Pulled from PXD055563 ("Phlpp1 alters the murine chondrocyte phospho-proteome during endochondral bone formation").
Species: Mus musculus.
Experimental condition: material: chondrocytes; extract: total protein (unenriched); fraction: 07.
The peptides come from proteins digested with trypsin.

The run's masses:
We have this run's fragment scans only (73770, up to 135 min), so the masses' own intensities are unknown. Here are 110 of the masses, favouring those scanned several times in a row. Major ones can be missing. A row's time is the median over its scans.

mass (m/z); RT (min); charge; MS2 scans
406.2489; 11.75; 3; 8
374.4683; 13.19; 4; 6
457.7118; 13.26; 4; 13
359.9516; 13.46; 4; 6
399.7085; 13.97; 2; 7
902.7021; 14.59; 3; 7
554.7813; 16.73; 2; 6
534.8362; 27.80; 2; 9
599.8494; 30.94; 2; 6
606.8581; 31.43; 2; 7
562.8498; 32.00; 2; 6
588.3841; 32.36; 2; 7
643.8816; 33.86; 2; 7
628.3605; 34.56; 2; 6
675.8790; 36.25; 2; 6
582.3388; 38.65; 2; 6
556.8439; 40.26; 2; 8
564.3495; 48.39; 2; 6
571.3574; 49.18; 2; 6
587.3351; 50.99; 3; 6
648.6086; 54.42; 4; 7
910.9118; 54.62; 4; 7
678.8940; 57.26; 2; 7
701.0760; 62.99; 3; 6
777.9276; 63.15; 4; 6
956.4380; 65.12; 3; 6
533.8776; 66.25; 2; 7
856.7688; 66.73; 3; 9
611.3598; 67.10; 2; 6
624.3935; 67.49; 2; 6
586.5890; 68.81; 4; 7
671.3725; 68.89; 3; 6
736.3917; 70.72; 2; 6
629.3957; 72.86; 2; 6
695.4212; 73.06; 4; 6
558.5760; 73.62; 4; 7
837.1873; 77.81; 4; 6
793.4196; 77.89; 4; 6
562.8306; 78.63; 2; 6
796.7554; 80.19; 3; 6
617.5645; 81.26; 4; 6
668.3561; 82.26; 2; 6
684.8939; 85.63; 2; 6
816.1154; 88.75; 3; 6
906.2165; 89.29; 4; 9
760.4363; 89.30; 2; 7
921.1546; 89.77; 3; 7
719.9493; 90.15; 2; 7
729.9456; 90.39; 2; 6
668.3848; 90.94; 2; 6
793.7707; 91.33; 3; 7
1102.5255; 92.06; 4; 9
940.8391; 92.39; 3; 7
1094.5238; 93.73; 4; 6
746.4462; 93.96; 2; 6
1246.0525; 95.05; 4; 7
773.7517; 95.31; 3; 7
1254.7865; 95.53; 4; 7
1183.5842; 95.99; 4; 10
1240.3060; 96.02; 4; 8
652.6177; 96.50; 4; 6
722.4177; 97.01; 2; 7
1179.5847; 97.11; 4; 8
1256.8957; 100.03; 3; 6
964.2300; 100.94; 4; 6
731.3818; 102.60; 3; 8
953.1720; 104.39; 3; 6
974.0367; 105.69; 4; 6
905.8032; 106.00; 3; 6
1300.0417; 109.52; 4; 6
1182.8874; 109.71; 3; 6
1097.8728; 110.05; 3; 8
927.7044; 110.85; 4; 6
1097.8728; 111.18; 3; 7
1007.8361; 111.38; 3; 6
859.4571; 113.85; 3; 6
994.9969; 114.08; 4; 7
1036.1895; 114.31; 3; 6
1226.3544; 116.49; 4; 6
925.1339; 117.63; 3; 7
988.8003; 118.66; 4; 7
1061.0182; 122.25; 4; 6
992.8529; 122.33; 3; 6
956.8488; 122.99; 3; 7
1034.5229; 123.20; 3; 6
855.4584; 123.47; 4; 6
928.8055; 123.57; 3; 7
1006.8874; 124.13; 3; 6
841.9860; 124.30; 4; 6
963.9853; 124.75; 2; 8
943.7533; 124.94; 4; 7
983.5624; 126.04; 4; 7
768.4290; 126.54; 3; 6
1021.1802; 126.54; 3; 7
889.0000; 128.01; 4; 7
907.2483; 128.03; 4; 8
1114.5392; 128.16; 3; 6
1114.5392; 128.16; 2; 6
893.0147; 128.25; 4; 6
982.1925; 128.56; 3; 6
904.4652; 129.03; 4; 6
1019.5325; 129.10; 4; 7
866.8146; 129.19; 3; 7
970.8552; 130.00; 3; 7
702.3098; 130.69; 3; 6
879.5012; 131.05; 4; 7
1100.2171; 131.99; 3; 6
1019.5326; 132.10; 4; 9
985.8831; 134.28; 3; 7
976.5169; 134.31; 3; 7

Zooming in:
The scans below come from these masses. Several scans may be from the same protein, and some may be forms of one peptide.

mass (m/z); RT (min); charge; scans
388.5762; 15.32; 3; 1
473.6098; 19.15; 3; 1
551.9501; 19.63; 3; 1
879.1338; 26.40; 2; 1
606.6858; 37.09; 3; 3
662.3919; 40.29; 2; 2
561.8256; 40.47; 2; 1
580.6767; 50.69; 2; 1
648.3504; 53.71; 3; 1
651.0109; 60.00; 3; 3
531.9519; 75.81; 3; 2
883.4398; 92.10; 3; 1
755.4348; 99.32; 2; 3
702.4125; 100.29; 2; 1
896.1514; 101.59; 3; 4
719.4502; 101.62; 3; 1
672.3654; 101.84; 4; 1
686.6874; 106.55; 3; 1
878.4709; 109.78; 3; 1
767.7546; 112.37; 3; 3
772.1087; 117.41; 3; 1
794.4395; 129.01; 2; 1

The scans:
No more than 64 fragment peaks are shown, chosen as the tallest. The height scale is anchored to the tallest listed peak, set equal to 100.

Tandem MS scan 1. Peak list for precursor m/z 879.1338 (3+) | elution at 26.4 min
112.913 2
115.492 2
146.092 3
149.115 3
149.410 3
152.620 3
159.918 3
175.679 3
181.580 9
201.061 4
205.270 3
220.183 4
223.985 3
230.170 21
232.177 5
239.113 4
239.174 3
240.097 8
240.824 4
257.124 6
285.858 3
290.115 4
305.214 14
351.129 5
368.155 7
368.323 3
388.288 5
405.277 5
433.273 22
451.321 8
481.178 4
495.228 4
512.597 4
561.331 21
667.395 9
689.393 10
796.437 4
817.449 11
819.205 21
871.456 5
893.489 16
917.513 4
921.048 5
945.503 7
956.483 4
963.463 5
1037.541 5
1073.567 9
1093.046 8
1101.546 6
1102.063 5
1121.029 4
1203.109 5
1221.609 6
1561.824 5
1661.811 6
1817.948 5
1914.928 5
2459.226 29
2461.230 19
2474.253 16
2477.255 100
Peptide candidates:
#1 [TMTpro]-QQQQQQQQQQRQPSMK[TMTpro] (0.99)
Marked peaks:
* 433.27 = b1
* 561.33 = b2
* 305.21 = whole tag
* 817.45 = b4
* 689.39 = b3
* 1073.57 = b6
* 451.32 = y1
* 1093.05 = b15++
* 945.50 = b5
* 871.46 = b11++
* 405.28 = a1
* 1102.06 = y15++
* 917.51 = a5

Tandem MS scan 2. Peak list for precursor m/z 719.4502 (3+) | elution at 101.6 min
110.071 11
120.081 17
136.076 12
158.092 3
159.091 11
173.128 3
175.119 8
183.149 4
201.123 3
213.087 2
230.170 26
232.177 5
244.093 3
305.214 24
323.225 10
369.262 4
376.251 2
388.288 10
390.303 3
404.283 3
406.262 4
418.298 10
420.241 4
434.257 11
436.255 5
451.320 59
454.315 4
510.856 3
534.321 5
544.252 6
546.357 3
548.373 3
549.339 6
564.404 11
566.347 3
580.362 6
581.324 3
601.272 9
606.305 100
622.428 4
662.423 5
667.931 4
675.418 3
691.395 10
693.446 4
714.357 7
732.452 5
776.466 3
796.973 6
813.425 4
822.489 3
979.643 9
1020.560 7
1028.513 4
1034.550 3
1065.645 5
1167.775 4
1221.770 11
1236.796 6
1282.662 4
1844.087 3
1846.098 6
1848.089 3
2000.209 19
Peptide candidates:
#1 [TMTpro]-K[TMTpro]LELELEELK[TMTpro] (0.99)
Marked peaks:
* 451.32 = y1
* 305.21 = whole tag
* 564.40 = y2
* 1221.77 = b5
* 979.64 = b3
* 796.97 = b8++
* 436.26 = y8+++
* 732.45 = b7++
* 667.93 = b6++
* 369.26 = b1++
* 693.45 = y3
* 822.49 = y4

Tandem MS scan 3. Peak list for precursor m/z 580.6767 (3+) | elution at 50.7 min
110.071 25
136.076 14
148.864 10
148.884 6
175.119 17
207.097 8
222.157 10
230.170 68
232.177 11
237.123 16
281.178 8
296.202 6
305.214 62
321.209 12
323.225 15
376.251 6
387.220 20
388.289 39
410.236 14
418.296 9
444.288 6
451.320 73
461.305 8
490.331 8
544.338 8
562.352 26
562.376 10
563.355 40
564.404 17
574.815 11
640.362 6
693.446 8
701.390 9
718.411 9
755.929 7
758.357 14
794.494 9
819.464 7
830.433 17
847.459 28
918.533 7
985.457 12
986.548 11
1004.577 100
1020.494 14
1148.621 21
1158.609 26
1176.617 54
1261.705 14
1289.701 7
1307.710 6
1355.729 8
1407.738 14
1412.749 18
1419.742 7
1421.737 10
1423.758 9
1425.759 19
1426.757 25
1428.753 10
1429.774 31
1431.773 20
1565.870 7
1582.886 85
Peptide candidates:
#1 [TMTpro]-REQEVTELK[TMTpro] (0.99)
Marked peaks:
* 451.32 = y1
* 305.21 = whole tag
* 1176.62 = b7
* 847.46 = b4
* 1158.61 = b7-H2O
* 1148.62 = a7
* 830.43 = b4-NH3
* 564.40 = y2
* 1261.71 = y8-H2O
* 701.39 = b3-NH3
* 718.41 = b3
* 794.49 = y4
* 693.45 = y3
* 1289.70 = b8
* 819.46 = a4
* 640.36 = y8++

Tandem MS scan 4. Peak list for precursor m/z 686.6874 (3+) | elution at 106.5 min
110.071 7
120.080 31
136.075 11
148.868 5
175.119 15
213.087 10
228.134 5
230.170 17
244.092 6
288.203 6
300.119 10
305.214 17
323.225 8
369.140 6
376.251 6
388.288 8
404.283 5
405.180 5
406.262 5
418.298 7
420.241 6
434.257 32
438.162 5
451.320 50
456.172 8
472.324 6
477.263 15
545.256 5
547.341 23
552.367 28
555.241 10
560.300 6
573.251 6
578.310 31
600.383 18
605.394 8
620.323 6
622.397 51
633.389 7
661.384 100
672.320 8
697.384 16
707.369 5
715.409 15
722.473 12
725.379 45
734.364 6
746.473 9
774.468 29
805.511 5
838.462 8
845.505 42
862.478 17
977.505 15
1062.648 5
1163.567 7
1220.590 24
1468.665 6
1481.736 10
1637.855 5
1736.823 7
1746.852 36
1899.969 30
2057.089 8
Peptide candidates:
#1 [TMTpro]-GDTFLGGEDFDQALLR (0.99)
Marked peaks:
* 725.38 = b4
* 120.08 = imm. F
* 578.31 = b3
* 1220.59 = y11
* 600.38 = y5
* 305.21 = whole tag
* 862.48 = y7
* 697.38 = a4
* 977.51 = y8
* 175.12 = y1
* 477.26 = b2
* 715.41 = y6
* 838.46 = b5
* 1163.57 = y10
* 288.20 = y2
* 560.30 = b3-H2O
* 472.32 = y4
* 244.09 = GGE internal
* 707.37 = b4-H2O
* 228.13 = LGG internal

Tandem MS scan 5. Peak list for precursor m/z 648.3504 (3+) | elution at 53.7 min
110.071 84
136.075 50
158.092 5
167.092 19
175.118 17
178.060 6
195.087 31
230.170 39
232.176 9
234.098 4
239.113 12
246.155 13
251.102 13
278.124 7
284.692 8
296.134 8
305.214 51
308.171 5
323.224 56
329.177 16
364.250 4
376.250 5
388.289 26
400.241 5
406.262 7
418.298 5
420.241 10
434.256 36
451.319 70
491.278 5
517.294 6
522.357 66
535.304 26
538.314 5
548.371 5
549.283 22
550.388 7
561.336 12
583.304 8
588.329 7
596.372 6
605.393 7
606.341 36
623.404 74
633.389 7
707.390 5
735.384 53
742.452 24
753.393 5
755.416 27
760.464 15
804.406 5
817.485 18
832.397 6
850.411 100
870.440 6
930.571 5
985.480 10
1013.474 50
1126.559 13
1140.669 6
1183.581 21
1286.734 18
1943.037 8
Peptide candidates:
#1 [TMTpro]-ETAEN[Deamidated]YLGHTAK[TMTpro] (0.99)
Marked peaks:
* 850.41 = b5
* 110.07 = imm. H
* 623.40 = y3
* 451.32 = y1
* 522.36 = y2
* 735.38 = b4
* 305.21 = whole tag
* 1013.47 = b6
* 136.08 = imm. Y
* 434.26 = b1
* 606.34 = b3
* 195.09 = GH internal
* 535.30 = b2
* 742.45 = y4-H2O
* 1183.58 = b8
* 167.09 = GH-CO internal
* 817.49 = y5
* 760.46 = y4
* 1126.56 = b7
* 239.11 = HT internal
* 985.48 = a6
* 1943.04 = prec
* 296.13 = GHT internal
* 278.12 = GHT-H2O internal
* 406.26 = a1
* 605.39 = y3-H2O
* 588.33 = b3-H2O
* 832.40 = b5-H2O
* 517.29 = b2-H2O
* 400.24 = y5-H2O++
* 538.31 = y7-H2O++
* 707.39 = a4
* 930.57 = y6
* 308.17 = LGH internal

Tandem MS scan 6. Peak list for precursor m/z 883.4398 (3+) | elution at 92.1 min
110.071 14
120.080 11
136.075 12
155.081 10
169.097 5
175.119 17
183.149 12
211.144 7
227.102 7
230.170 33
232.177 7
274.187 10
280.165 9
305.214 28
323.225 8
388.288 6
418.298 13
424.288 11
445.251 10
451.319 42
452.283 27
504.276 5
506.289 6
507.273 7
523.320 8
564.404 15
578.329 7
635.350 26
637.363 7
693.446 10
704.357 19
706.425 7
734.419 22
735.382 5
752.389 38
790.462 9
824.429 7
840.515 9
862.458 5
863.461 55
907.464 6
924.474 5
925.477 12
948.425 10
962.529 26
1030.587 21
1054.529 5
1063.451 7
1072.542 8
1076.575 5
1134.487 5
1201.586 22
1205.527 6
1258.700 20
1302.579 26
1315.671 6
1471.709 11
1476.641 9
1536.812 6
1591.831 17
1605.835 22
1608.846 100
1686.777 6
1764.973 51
Peptide candidates:
#1 [TMTpro]-LC[Carbamidomethyl]GVEVPLSSPAADEDAETEVR (0.99)
Marked peaks:
* 863.46 = b5
* 305.21 = whole tag
* 635.35 = b3
* 1302.58 = y12
* 962.53 = b6
* 734.42 = b4
* 704.36 = y6
* 175.12 = y1
* 418.30 = b1
* 948.43 = y8
* 274.19 = y2
* 1476.64 = y14
* 706.43 = a4
* 578.33 = b2
* 1063.45 = y9
* 1205.53 = y11
* 1686.78 = y16
* 504.28 = y4
* 1134.49 = y10
Probably co-isolated: [TMTpro]-SDIDEIVLVGGSTR, charge 2, m/z 882.99; its peaks: b2 507.27, b4 735.38, y10 1030.59, b7 1076.58, y12 1258.70

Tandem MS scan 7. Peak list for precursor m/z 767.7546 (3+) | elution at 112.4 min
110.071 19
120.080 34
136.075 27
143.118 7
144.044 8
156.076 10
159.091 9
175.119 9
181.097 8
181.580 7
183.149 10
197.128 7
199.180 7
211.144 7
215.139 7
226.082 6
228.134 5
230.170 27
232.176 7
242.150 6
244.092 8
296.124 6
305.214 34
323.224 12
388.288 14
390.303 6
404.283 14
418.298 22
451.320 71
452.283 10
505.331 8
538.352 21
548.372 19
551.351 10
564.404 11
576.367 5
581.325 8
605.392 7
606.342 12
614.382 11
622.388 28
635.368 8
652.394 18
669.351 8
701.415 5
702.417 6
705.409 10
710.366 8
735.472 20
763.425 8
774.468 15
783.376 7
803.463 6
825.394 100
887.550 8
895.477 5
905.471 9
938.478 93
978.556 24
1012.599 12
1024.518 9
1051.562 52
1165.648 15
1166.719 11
Peptide candidates:
#1 [TMTpro]-FEEDLLLLEDQNSK[TMTpro] (0.99)
Marked peaks:
* 825.39 = b4
* 938.48 = b5
* 451.32 = y1
* 1051.56 = b6
* 305.21 = whole tag
* 120.08 = imm. F
* 538.35 = y2
* 652.39 = y3
* 452.28 = b1
* 1024.52 = y6
* 581.33 = b2
* 763.43 = y4-NH3
* 244.09 = DQ internal
* 710.37 = b3
* 635.37 = y3-NH3
* 895.48 = y5
Probably co-isolated: [TMTpro]-VFAIQDPTLPLTSYK[TMTpro], charge 3, m/z 767.78; its peaks: b2 551.35, y2 614.38, b3 622.39, y3 701.42, b4 735.47, b6 978.56, y6 1012.60

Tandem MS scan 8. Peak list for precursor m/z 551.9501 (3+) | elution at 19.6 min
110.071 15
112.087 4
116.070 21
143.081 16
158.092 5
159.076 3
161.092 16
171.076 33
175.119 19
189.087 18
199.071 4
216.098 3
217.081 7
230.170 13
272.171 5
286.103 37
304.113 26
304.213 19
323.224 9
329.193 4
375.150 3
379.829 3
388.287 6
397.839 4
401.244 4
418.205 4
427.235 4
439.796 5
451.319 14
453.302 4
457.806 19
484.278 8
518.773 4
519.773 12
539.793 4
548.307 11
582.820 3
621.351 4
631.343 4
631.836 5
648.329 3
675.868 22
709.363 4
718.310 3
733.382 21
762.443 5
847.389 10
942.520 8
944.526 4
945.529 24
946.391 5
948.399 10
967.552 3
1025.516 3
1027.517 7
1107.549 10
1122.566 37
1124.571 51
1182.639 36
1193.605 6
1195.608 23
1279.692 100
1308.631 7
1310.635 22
Peptide candidates:
#1 STDAPSQSTGDRK[TMTpro] (0.99)
Marked peaks:
* 1279.69 = y9
* 286.10 = b3-H2O
* 1182.64 = y8
* 171.08 = b2-H2O
* 304.11 = b3
* 675.87 = y10++
* 733.38 = y11++
* 304.21 = y2++
* 189.09 = b2
* 161.09 = a2
* 451.32 = y1
* 548.31 = y7++
* 484.28 = y6++
* 217.08 = TD internal
* 762.44 = y4-NH3
* 631.84 = y9-NH3++
* 631.34 = y9-H2O++
* 539.79 = y7-NH3++
* 199.07 = TD-H2O internal
* 112.09 = imm. R-NH3
* 375.15 = b4
* 967.55 = y6
* 159.08 = TG internal
* 582.82 = y8-H2O++
* 216.10 = SQ internal

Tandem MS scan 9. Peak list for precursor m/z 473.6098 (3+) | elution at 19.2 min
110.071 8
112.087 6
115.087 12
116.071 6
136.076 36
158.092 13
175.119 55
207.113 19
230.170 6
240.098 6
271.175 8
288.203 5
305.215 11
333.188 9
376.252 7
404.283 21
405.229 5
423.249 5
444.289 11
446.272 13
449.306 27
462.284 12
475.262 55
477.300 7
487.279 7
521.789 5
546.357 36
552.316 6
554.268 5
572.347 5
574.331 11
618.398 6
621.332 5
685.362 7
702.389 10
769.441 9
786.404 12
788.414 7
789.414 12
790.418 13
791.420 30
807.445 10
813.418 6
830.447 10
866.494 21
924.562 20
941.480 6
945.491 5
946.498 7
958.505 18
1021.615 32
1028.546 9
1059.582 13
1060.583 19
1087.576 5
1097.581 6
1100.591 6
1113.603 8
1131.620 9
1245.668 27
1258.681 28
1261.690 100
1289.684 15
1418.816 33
Peptide candidates:
#1 [TMTpro]-RQQQQSALR (0.99)
Marked peaks:
* 175.12 = y1
* 1418.82 = prec
* 1060.58 = b6
* 958.51 = y8
* 158.09 = y1-NH3
* 446.27 = y4
* 574.33 = y5
* 305.22 = whole tag
* 702.39 = y6
* 830.45 = y7
* 1131.62 = b7
* 1113.60 = b7-H2O
* 271.18 = y2-NH3
* 685.36 = y6-NH3
* 487.28 = b5++
* 813.42 = y7-NH3
* 112.09 = imm. R-NH3
* 941.48 = y8-NH3
* 288.20 = y2
* 572.35 = b2-NH3
* 423.25 = b4++
* 521.79 = b6-H2O++

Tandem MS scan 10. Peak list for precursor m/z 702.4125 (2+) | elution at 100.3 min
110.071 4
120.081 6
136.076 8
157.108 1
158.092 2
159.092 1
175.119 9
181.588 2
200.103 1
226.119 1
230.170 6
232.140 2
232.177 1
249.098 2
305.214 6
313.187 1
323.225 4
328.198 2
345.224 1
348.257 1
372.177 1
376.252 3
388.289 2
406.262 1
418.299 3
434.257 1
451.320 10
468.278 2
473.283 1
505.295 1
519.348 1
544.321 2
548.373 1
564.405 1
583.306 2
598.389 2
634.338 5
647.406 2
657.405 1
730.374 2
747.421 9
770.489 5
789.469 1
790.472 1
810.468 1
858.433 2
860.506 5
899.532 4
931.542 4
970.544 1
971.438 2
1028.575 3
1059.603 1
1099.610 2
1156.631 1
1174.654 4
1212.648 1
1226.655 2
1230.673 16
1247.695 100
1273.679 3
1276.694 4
Peptide candidates:
#1 [TMTpro]-AEELLAQLGR (0.99)
Marked peaks:
* 175.12 = y1
* 747.42 = b4
* 305.21 = whole tag
* 770.49 = y7
* 860.51 = b5
* 634.34 = b3
* 899.53 = y8
* 931.54 = b6
* 376.25 = b1
* 1028.58 = y9
* 158.09 = y1-NH3
* 544.32 = y5
* 232.14 = y2
* 328.20 = y3-NH3
* 473.28 = y4
* 348.26 = a1
* 505.30 = b2
* 345.22 = y3
* 1059.60 = b7
* 657.41 = y6
* 313.19 = LAQ internal
* 372.18 = EEL internal
* 157.11 = y1-H2O

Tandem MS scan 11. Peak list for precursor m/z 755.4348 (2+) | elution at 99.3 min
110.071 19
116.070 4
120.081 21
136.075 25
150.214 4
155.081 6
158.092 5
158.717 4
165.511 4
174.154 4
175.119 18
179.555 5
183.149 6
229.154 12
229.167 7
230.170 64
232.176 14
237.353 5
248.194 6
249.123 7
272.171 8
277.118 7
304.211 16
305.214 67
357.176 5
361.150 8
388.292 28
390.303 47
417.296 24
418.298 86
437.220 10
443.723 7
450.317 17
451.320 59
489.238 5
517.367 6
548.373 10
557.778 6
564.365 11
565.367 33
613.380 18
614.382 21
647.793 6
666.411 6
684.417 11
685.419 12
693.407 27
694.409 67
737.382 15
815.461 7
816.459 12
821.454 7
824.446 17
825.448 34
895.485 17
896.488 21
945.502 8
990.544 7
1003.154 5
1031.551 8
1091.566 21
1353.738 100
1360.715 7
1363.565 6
Peptide candidates:
#1 [TMTpro]-LFEMAYK[TMTpro] (0.99)
Marked peaks:
* 418.30 = b1
* 694.41 = b3
* 305.21 = whole tag
* 451.32 = y1
* 390.30 = a1
* 825.45 = b4
* 565.37 = b2
* 136.08 = imm. Y
* 120.08 = imm. F
* 896.49 = b5
* 614.38 = y2
* 685.42 = y3
* 816.46 = y4
* 945.50 = y5
* 666.41 = a3

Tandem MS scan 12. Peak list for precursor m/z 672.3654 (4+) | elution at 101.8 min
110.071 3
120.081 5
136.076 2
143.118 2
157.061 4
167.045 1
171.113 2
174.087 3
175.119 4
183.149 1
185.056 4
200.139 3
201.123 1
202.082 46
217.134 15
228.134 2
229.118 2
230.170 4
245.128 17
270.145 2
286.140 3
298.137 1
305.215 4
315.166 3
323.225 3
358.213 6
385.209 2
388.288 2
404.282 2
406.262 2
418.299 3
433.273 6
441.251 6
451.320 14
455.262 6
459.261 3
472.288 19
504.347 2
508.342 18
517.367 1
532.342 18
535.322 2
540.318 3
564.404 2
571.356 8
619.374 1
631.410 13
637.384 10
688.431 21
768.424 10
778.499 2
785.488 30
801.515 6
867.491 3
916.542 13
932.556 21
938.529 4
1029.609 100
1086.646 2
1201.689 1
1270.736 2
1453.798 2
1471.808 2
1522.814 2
Peptide candidates:
#1 [TMTpro]-GAVVGIDLGTTNSC[Carbamidomethyl]VAVMEGK[TMTpro] (0.99)
Marked peaks:
* 202.08 = NS internal
* 688.43 = b5
* 508.34 = y2
* 532.34 = b3
* 451.32 = y1
* 916.54 = b7
* 631.41 = b4
* 637.38 = y3
* 768.42 = y4
* 801.52 = b6
* 433.27 = b2
* 305.22 = whole tag
* 938.53 = y6
* 174.09 = NS-CO internal
* 286.14 = GID internal
* 867.49 = y5
* 143.12 = AV-CO internal
* 229.12 = ID internal
* 385.21 = VGID internal
* 504.35 = a3
* 171.11 = AV internal
* 1270.74 = b11-H2O
* 1471.81 = b13-H2O
* 1086.65 = b9
* 619.37 = y3-H2O
* 201.12 = ID-CO internal

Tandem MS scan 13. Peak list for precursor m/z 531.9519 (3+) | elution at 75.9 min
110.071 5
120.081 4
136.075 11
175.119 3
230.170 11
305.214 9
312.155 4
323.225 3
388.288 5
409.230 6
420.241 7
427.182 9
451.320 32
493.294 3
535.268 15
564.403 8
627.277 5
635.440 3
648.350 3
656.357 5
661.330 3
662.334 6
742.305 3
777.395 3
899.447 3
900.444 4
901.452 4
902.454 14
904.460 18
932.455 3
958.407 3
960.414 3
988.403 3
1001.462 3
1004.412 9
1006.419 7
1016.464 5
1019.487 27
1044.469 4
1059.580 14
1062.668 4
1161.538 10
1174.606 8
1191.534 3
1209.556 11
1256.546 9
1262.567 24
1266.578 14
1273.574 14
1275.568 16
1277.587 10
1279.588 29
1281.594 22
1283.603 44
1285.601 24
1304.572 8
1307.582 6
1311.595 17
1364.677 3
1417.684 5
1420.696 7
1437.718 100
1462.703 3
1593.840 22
Peptide candidates: no reliable match

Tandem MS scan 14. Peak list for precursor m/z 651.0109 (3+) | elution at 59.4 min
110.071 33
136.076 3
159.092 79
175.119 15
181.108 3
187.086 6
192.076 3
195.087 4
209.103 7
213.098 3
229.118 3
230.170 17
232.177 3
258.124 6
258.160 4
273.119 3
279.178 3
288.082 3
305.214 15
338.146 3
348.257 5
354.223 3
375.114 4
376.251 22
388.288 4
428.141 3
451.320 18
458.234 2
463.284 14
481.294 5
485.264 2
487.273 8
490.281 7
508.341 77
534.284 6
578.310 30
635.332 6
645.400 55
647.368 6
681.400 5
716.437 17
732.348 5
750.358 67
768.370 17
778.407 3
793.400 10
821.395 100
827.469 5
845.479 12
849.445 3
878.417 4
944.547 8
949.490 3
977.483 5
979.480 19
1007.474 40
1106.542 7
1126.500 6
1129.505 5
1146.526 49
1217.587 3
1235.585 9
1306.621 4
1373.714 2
Peptide candidates:
#1 [TMTpro]-ASN[Deamidated]GDAWVEAHGK[TMTpro] (0.99)
Marked peaks:
* 821.40 = b6
* 159.09 = imm. W
* 508.34 = y2
* 750.36 = b5
* 645.40 = y3
* 1007.47 = b7
* 110.07 = imm. H
* 578.31 = b3
* 376.25 = b1
* 979.48 = a7
* 451.32 = y1
* 716.44 = y4
* 305.21 = whole tag
* 463.28 = b2
* 845.48 = y5
* 793.40 = a6
* 1235.59 = b9
* 944.55 = y6
* 209.10 = AH internal
* 1106.54 = b8
* 635.33 = b4
* 258.12 = AW internal
* 827.47 = y5-H2O
* 732.35 = b5-H2O
* 348.26 = a1
* 195.09 = HG internal
* 1306.62 = b10
* 375.11 = SN[Deamidated]GD internal
* 229.12 = VE internal
* 181.11 = AH-CO internal
* 288.08 = N[Deamidated]GD internal
* 338.15 = EAH internal
* 1373.71 = y10

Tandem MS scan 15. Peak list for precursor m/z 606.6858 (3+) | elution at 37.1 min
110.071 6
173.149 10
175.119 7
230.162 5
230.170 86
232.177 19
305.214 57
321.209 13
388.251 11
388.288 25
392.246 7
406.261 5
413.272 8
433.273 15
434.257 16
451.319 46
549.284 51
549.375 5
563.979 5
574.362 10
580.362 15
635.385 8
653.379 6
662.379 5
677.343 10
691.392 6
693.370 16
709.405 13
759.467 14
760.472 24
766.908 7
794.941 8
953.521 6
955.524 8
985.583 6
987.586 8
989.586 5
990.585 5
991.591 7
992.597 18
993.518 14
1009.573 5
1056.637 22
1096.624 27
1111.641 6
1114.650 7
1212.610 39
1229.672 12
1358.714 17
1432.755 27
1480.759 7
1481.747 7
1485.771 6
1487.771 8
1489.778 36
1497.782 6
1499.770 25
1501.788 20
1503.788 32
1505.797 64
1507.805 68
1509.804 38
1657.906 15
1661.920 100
Peptide candidates:
#1 [TMTpro]-EDQK[TMTpro]EEK[TMTpro] (0.90)
Marked peaks:
* 305.21 = whole tag
* 549.28 = b2
* 451.32 = y1
* 434.26 = b1
* 580.36 = y2
* 709.41 = y3
* 677.34 = b3
* 635.39 = y5++
* 691.39 = y3-H2O
* 406.26 = a1

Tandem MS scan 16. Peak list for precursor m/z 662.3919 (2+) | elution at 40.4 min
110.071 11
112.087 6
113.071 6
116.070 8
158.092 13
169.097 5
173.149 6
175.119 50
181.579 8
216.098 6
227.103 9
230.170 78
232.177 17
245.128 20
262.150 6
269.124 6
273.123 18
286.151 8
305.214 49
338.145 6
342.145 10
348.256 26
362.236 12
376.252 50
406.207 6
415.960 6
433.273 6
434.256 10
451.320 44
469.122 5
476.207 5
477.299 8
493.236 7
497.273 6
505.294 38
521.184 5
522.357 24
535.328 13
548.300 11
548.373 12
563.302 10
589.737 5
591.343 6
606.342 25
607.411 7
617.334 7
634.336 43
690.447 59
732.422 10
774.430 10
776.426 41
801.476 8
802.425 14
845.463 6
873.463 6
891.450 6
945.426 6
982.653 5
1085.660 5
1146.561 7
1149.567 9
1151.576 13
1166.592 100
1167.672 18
Peptide candidates:
#1 [TMTpro]-AEEPAAK[TMTpro] (0.95)
Marked peaks:
* 690.45 = y4
* 376.25 = b1
* 305.21 = whole tag
* 451.32 = y1
* 634.34 = b3
* 505.29 = b2
* 348.26 = a1
* 606.34 = a3
* 522.36 = y2
* 802.43 = b5
* 774.43 = a5
* 477.30 = a2
* 801.48 = y5-H2O
* 873.46 = b6
* 845.46 = a6

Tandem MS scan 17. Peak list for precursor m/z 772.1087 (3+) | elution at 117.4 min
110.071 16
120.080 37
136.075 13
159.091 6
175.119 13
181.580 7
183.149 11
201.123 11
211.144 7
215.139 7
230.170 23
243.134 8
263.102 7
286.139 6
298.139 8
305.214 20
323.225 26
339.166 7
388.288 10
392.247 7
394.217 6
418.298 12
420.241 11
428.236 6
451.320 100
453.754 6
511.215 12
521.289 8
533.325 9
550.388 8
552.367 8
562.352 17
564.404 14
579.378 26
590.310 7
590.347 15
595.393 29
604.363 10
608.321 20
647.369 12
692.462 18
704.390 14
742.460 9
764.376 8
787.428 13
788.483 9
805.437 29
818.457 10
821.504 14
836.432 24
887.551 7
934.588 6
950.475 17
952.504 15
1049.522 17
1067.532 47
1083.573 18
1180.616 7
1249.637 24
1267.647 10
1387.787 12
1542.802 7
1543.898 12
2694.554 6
Peptide candidates:
#1 [TMTpro]-DLGGGTFDISILEIQK[TMTpro] (0.99)
Marked peaks:
* 451.32 = y1
* 1067.53 = b8
* 120.08 = imm. F
* 805.44 = b6
* 579.38 = y2
* 1249.64 = b10-H2O
* 305.21 = whole tag
* 692.46 = y3
* 562.35 = a3
* 1049.52 = b8-H2O
* 590.35 = b3
* 952.50 = b7
* 704.39 = b5
* 821.50 = y4
* 787.43 = b6-H2O
* 647.37 = b4
* 201.12 = IS internal
* 420.24 = b1
* 1267.65 = b10
* 533.33 = b2
* 243.13 = LE internal
* 263.10 = FD internal
* 1180.62 = b9
* 215.14 = LE-CO internal
* 392.25 = a1
* 934.59 = y5

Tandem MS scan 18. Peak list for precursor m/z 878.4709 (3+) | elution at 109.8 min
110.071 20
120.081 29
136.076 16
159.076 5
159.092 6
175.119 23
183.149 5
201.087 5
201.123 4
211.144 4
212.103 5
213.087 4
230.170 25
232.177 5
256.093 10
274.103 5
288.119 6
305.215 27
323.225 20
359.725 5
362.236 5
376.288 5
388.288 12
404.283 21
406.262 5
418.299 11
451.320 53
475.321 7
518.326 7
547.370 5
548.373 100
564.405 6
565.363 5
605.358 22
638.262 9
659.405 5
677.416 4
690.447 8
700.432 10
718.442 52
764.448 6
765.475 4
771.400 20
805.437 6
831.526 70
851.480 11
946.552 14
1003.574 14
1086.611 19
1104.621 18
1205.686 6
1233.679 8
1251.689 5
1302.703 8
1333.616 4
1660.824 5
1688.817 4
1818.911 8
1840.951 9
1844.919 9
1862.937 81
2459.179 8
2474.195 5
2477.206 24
Peptide candidates:
#1 [TMTpro]-VNSLLN[Deamidated]GTFSAEMLSSEPK[TMTpro] (0.99)
Marked peaks:
* 548.37 = y2
* 831.53 = b5
* 451.32 = y1
* 718.44 = b4
* 120.08 = imm. F
* 305.22 = whole tag
* 605.36 = b3
* 404.28 = b1
* 1086.61 = b8-H2O
* 1104.62 = b8
* 946.55 = b6
* 1003.57 = b7
* 851.48 = y5
* 700.43 = b4-H2O
* 256.09 = N[Deamidated]GT-H2O internal
* 1233.68 = b9-H2O
* 690.45 = a4
* 518.33 = b2
* 764.45 = y4
* 288.12 = SAE internal
* 659.41 = y3-H2O
* 376.29 = a1
* 159.08 = GT internal
* 201.09 = AE internal
* 1251.69 = b9
* 274.10 = N[Deamidated]GT internal
* 677.42 = y3
* 201.12 = SL internal

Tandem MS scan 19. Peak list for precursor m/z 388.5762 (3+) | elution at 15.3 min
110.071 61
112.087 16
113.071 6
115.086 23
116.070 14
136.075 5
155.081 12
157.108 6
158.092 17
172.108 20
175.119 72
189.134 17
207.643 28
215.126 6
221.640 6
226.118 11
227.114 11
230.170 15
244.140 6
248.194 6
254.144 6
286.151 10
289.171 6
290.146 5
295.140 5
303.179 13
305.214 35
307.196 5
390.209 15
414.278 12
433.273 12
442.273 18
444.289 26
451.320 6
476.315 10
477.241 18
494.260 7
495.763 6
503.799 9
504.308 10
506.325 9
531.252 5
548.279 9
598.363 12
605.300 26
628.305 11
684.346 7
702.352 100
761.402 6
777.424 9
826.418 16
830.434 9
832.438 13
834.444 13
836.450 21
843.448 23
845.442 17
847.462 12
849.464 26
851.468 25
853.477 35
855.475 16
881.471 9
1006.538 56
Peptide candidates: no reliable match

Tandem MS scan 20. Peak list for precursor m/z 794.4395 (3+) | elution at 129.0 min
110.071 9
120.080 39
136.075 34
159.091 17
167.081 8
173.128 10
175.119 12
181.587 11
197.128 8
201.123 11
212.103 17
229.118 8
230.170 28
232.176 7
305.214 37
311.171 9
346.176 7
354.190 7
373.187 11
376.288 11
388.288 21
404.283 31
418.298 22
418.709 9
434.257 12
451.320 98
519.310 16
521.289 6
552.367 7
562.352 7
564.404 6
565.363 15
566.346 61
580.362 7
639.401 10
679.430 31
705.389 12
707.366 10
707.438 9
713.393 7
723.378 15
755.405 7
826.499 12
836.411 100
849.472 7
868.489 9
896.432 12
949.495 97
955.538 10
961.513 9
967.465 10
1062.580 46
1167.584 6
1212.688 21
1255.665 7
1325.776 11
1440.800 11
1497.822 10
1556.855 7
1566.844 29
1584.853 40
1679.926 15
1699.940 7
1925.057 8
Peptide candidates:
#1 [TMTpro]-ESWELLYSLEFLDK[TMTpro] picked at isotope +1 (0.99)
Marked peaks:
* 836.41 = b4
* 451.32 = y1
* 949.50 = b5
* 566.35 = y2
* 1062.58 = b6
* 120.08 = imm. F
* 305.21 = whole tag
* 136.08 = imm. Y
* 679.43 = y3
* 159.09 = imm. W
* 826.50 = y4
* 434.26 = b1
* 201.12 = SL internal
* 173.13 = SL-CO internal
* 955.54 = y5
* 707.37 = b3
* 229.12 = LD internal
* 521.29 = b2

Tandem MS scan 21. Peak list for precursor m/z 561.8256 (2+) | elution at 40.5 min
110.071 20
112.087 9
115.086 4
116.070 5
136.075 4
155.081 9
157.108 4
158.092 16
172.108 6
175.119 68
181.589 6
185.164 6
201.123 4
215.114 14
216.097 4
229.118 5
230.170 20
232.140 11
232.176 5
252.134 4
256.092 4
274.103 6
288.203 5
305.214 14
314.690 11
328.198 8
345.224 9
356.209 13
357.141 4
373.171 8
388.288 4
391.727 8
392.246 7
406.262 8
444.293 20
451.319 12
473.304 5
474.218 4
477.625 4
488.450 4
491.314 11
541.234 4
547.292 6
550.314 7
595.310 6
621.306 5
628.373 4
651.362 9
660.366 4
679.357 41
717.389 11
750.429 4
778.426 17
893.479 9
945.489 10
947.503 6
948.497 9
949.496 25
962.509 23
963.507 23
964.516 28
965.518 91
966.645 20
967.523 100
Peptide candidates:
#1 [TMTpro]-TGSEVIGR (0.99)
Marked peaks:
* 175.12 = y1
* 679.36 = b4
* 444.29 = y4
* 778.43 = b5
* 158.09 = y1-NH3
* 305.21 = whole tag
* 215.11 = y2-NH3
* 232.14 = y2
* 717.39 = y7
* 112.09 = imm. R-NH3
* 345.22 = y3
* 651.36 = a4
* 373.17 = GSEV internal
* 328.20 = y3-NH3
* 406.26 = b1
* 550.31 = b3
* 274.10 = GSE internal
* 660.37 = y6
* 256.09 = GSE-H2O internal
* 750.43 = a5
* 157.11 = y1-H2O

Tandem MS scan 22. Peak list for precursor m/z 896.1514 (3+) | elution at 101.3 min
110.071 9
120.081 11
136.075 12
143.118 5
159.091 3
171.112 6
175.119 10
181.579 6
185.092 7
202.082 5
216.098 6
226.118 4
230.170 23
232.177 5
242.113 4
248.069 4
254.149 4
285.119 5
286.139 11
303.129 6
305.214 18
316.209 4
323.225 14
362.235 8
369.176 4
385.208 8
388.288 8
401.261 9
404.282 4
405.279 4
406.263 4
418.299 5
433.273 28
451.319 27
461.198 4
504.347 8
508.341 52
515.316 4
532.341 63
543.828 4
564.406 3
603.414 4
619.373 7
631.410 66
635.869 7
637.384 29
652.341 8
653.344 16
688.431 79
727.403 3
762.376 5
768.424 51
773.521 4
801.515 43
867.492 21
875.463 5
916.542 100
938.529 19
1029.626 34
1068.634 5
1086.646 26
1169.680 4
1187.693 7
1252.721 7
The same neutral mass as scan 12, at another charge. Recurring here: that scan's b7, b9, y1, y2, y3, y4, y5 and y6.
Peptide candidates:
#1 [TMTpro]-GAVVGIDLGTTNSC[Carbamidomethyl]VAVMEGK[TMTpro] (0.99)
Marked peaks:
* 916.54 = b7
* 688.43 = b5
* 631.41 = b4
* 532.34 = b3
* 508.34 = y2
* 768.42 = y4
* 801.52 = b6
* 1029.63 = b8
* 637.38 = y3
* 433.27 = b2
* 451.32 = y1
* 1086.65 = b9
* 867.49 = y5
* 938.53 = y6
* 305.21 = whole tag
* 286.14 = GID internal
* 504.35 = a3
* 385.21 = VGID internal
* 362.24 = b1
* 619.37 = y3-H2O
* 1187.69 = b10
* 216.10 = TN internal
* 171.11 = AV internal
* 303.13 = TNS internal
* 285.12 = TNS-H2O internal
* 1068.63 = b9-H2O
* 202.08 = NS internal
* 143.12 = AV-CO internal
* 1169.68 = b10-H2O
* 248.07 = SC[Carbamidomethyl] internal
* 773.52 = a6
* 603.41 = a4
* 405.28 = a2

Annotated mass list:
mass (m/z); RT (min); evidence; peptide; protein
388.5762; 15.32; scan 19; unlabelled; -
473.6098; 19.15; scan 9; [TMTpro]-RQQQQSALR; Myh14
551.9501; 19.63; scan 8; STDAPSQSTGDRK[TMTpro]; Tnrc6b
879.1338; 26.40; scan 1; [TMTpro]-QQQQQQQQQQRQPSMK[TMTpro]; Tnrc6b
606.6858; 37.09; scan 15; [TMTpro]-EDQK[TMTpro]EEK[TMTpro]; Hspa9 (or a close relative)
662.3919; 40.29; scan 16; [TMTpro]-AEEPAAK[TMTpro]; Trmt6
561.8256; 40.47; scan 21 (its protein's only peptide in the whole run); [TMTpro]-TGSEVIGR; Triobp (or a close relative) (rests on one peptide)
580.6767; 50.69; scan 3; [TMTpro]-REQEVTELK[TMTpro]; Myh14
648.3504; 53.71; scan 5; [TMTpro]-ETAEN[Deamidated]YLGHTAK[TMTpro]; Hspa9
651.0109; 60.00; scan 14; [TMTpro]-ASN[Deamidated]GDAWVEAHGK[TMTpro]; Hspa9
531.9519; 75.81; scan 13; unlabelled; -
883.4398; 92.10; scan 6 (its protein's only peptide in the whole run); [TMTpro]-LC[Carbamidomethyl]GVEVPLSSPAADEDAETEVR; Sgpp1 (rests on one peptide)
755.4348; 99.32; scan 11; [TMTpro]-LFEMAYK[TMTpro]; Hspa9
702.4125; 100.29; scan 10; [TMTpro]-AEELLAQLGR; Myh14
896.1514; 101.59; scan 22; [TMTpro]-GAVVGIDLGTTNSC[Carbamidomethyl]VAVMEGK[TMTpro]; Hspa9
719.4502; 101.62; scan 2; [TMTpro]-K[TMTpro]LELELEELK[TMTpro]; Myh14
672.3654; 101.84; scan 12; [TMTpro]-GAVVGIDLGTTNSC[Carbamidomethyl]VAVMEGK[TMTpro]; Hspa9
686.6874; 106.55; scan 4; [TMTpro]-GDTFLGGEDFDQALLR; Hspa9
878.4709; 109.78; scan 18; [TMTpro]-VNSLLN[Deamidated]GTFSAEMLSSEPK[TMTpro]; Trmt6
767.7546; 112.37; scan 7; [TMTpro]-FEEDLLLLEDQNSK[TMTpro]; Myh14
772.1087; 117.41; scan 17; [TMTpro]-DLGGGTFDISILEIQK[TMTpro]; Hspa9
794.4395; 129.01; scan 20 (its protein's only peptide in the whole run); [TMTpro]-ESWELLYSLEFLDK[TMTpro] picked at isotope +1; Ints10 (rests on one peptide)

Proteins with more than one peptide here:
- Scans 1 and 8: 2 peptides of Trinucleotide repeat-containing gene 6B protein (Tnrc6b, Q8BKI2). These scans cover residues 443-455 and 1296-1311 of its 1810 residues.
- Scans 2, 3, 7, 9 and 10: 5 peptides of Myosin-14 (Myh14, Q6URW6). These scans cover residues 830-838, 1004-1017, 1099-1108, 1193-1201 and 1642-1651 of its 2000 residues.
- Scans 4, 5, 11, 12, 14, 15, 17 and 22: 7 peptides of Stress-70 protein, mitochondrial (Hspa9, P38647). These scans cover residues 53-73, 147-159, 176-187, 244-259, 269-284, 647-653 and 672-678 of its 679 residues. 1 of the peptides could also come from a close relative.
- Scans 16 and 18: 2 peptides of tRNA (adenine(58)-N(1))-methyltransferase non-catalytic subunit TRM6 (Trmt6, Q8CE96). These scans cover residues 263-281 and 482-488 of its 497 residues.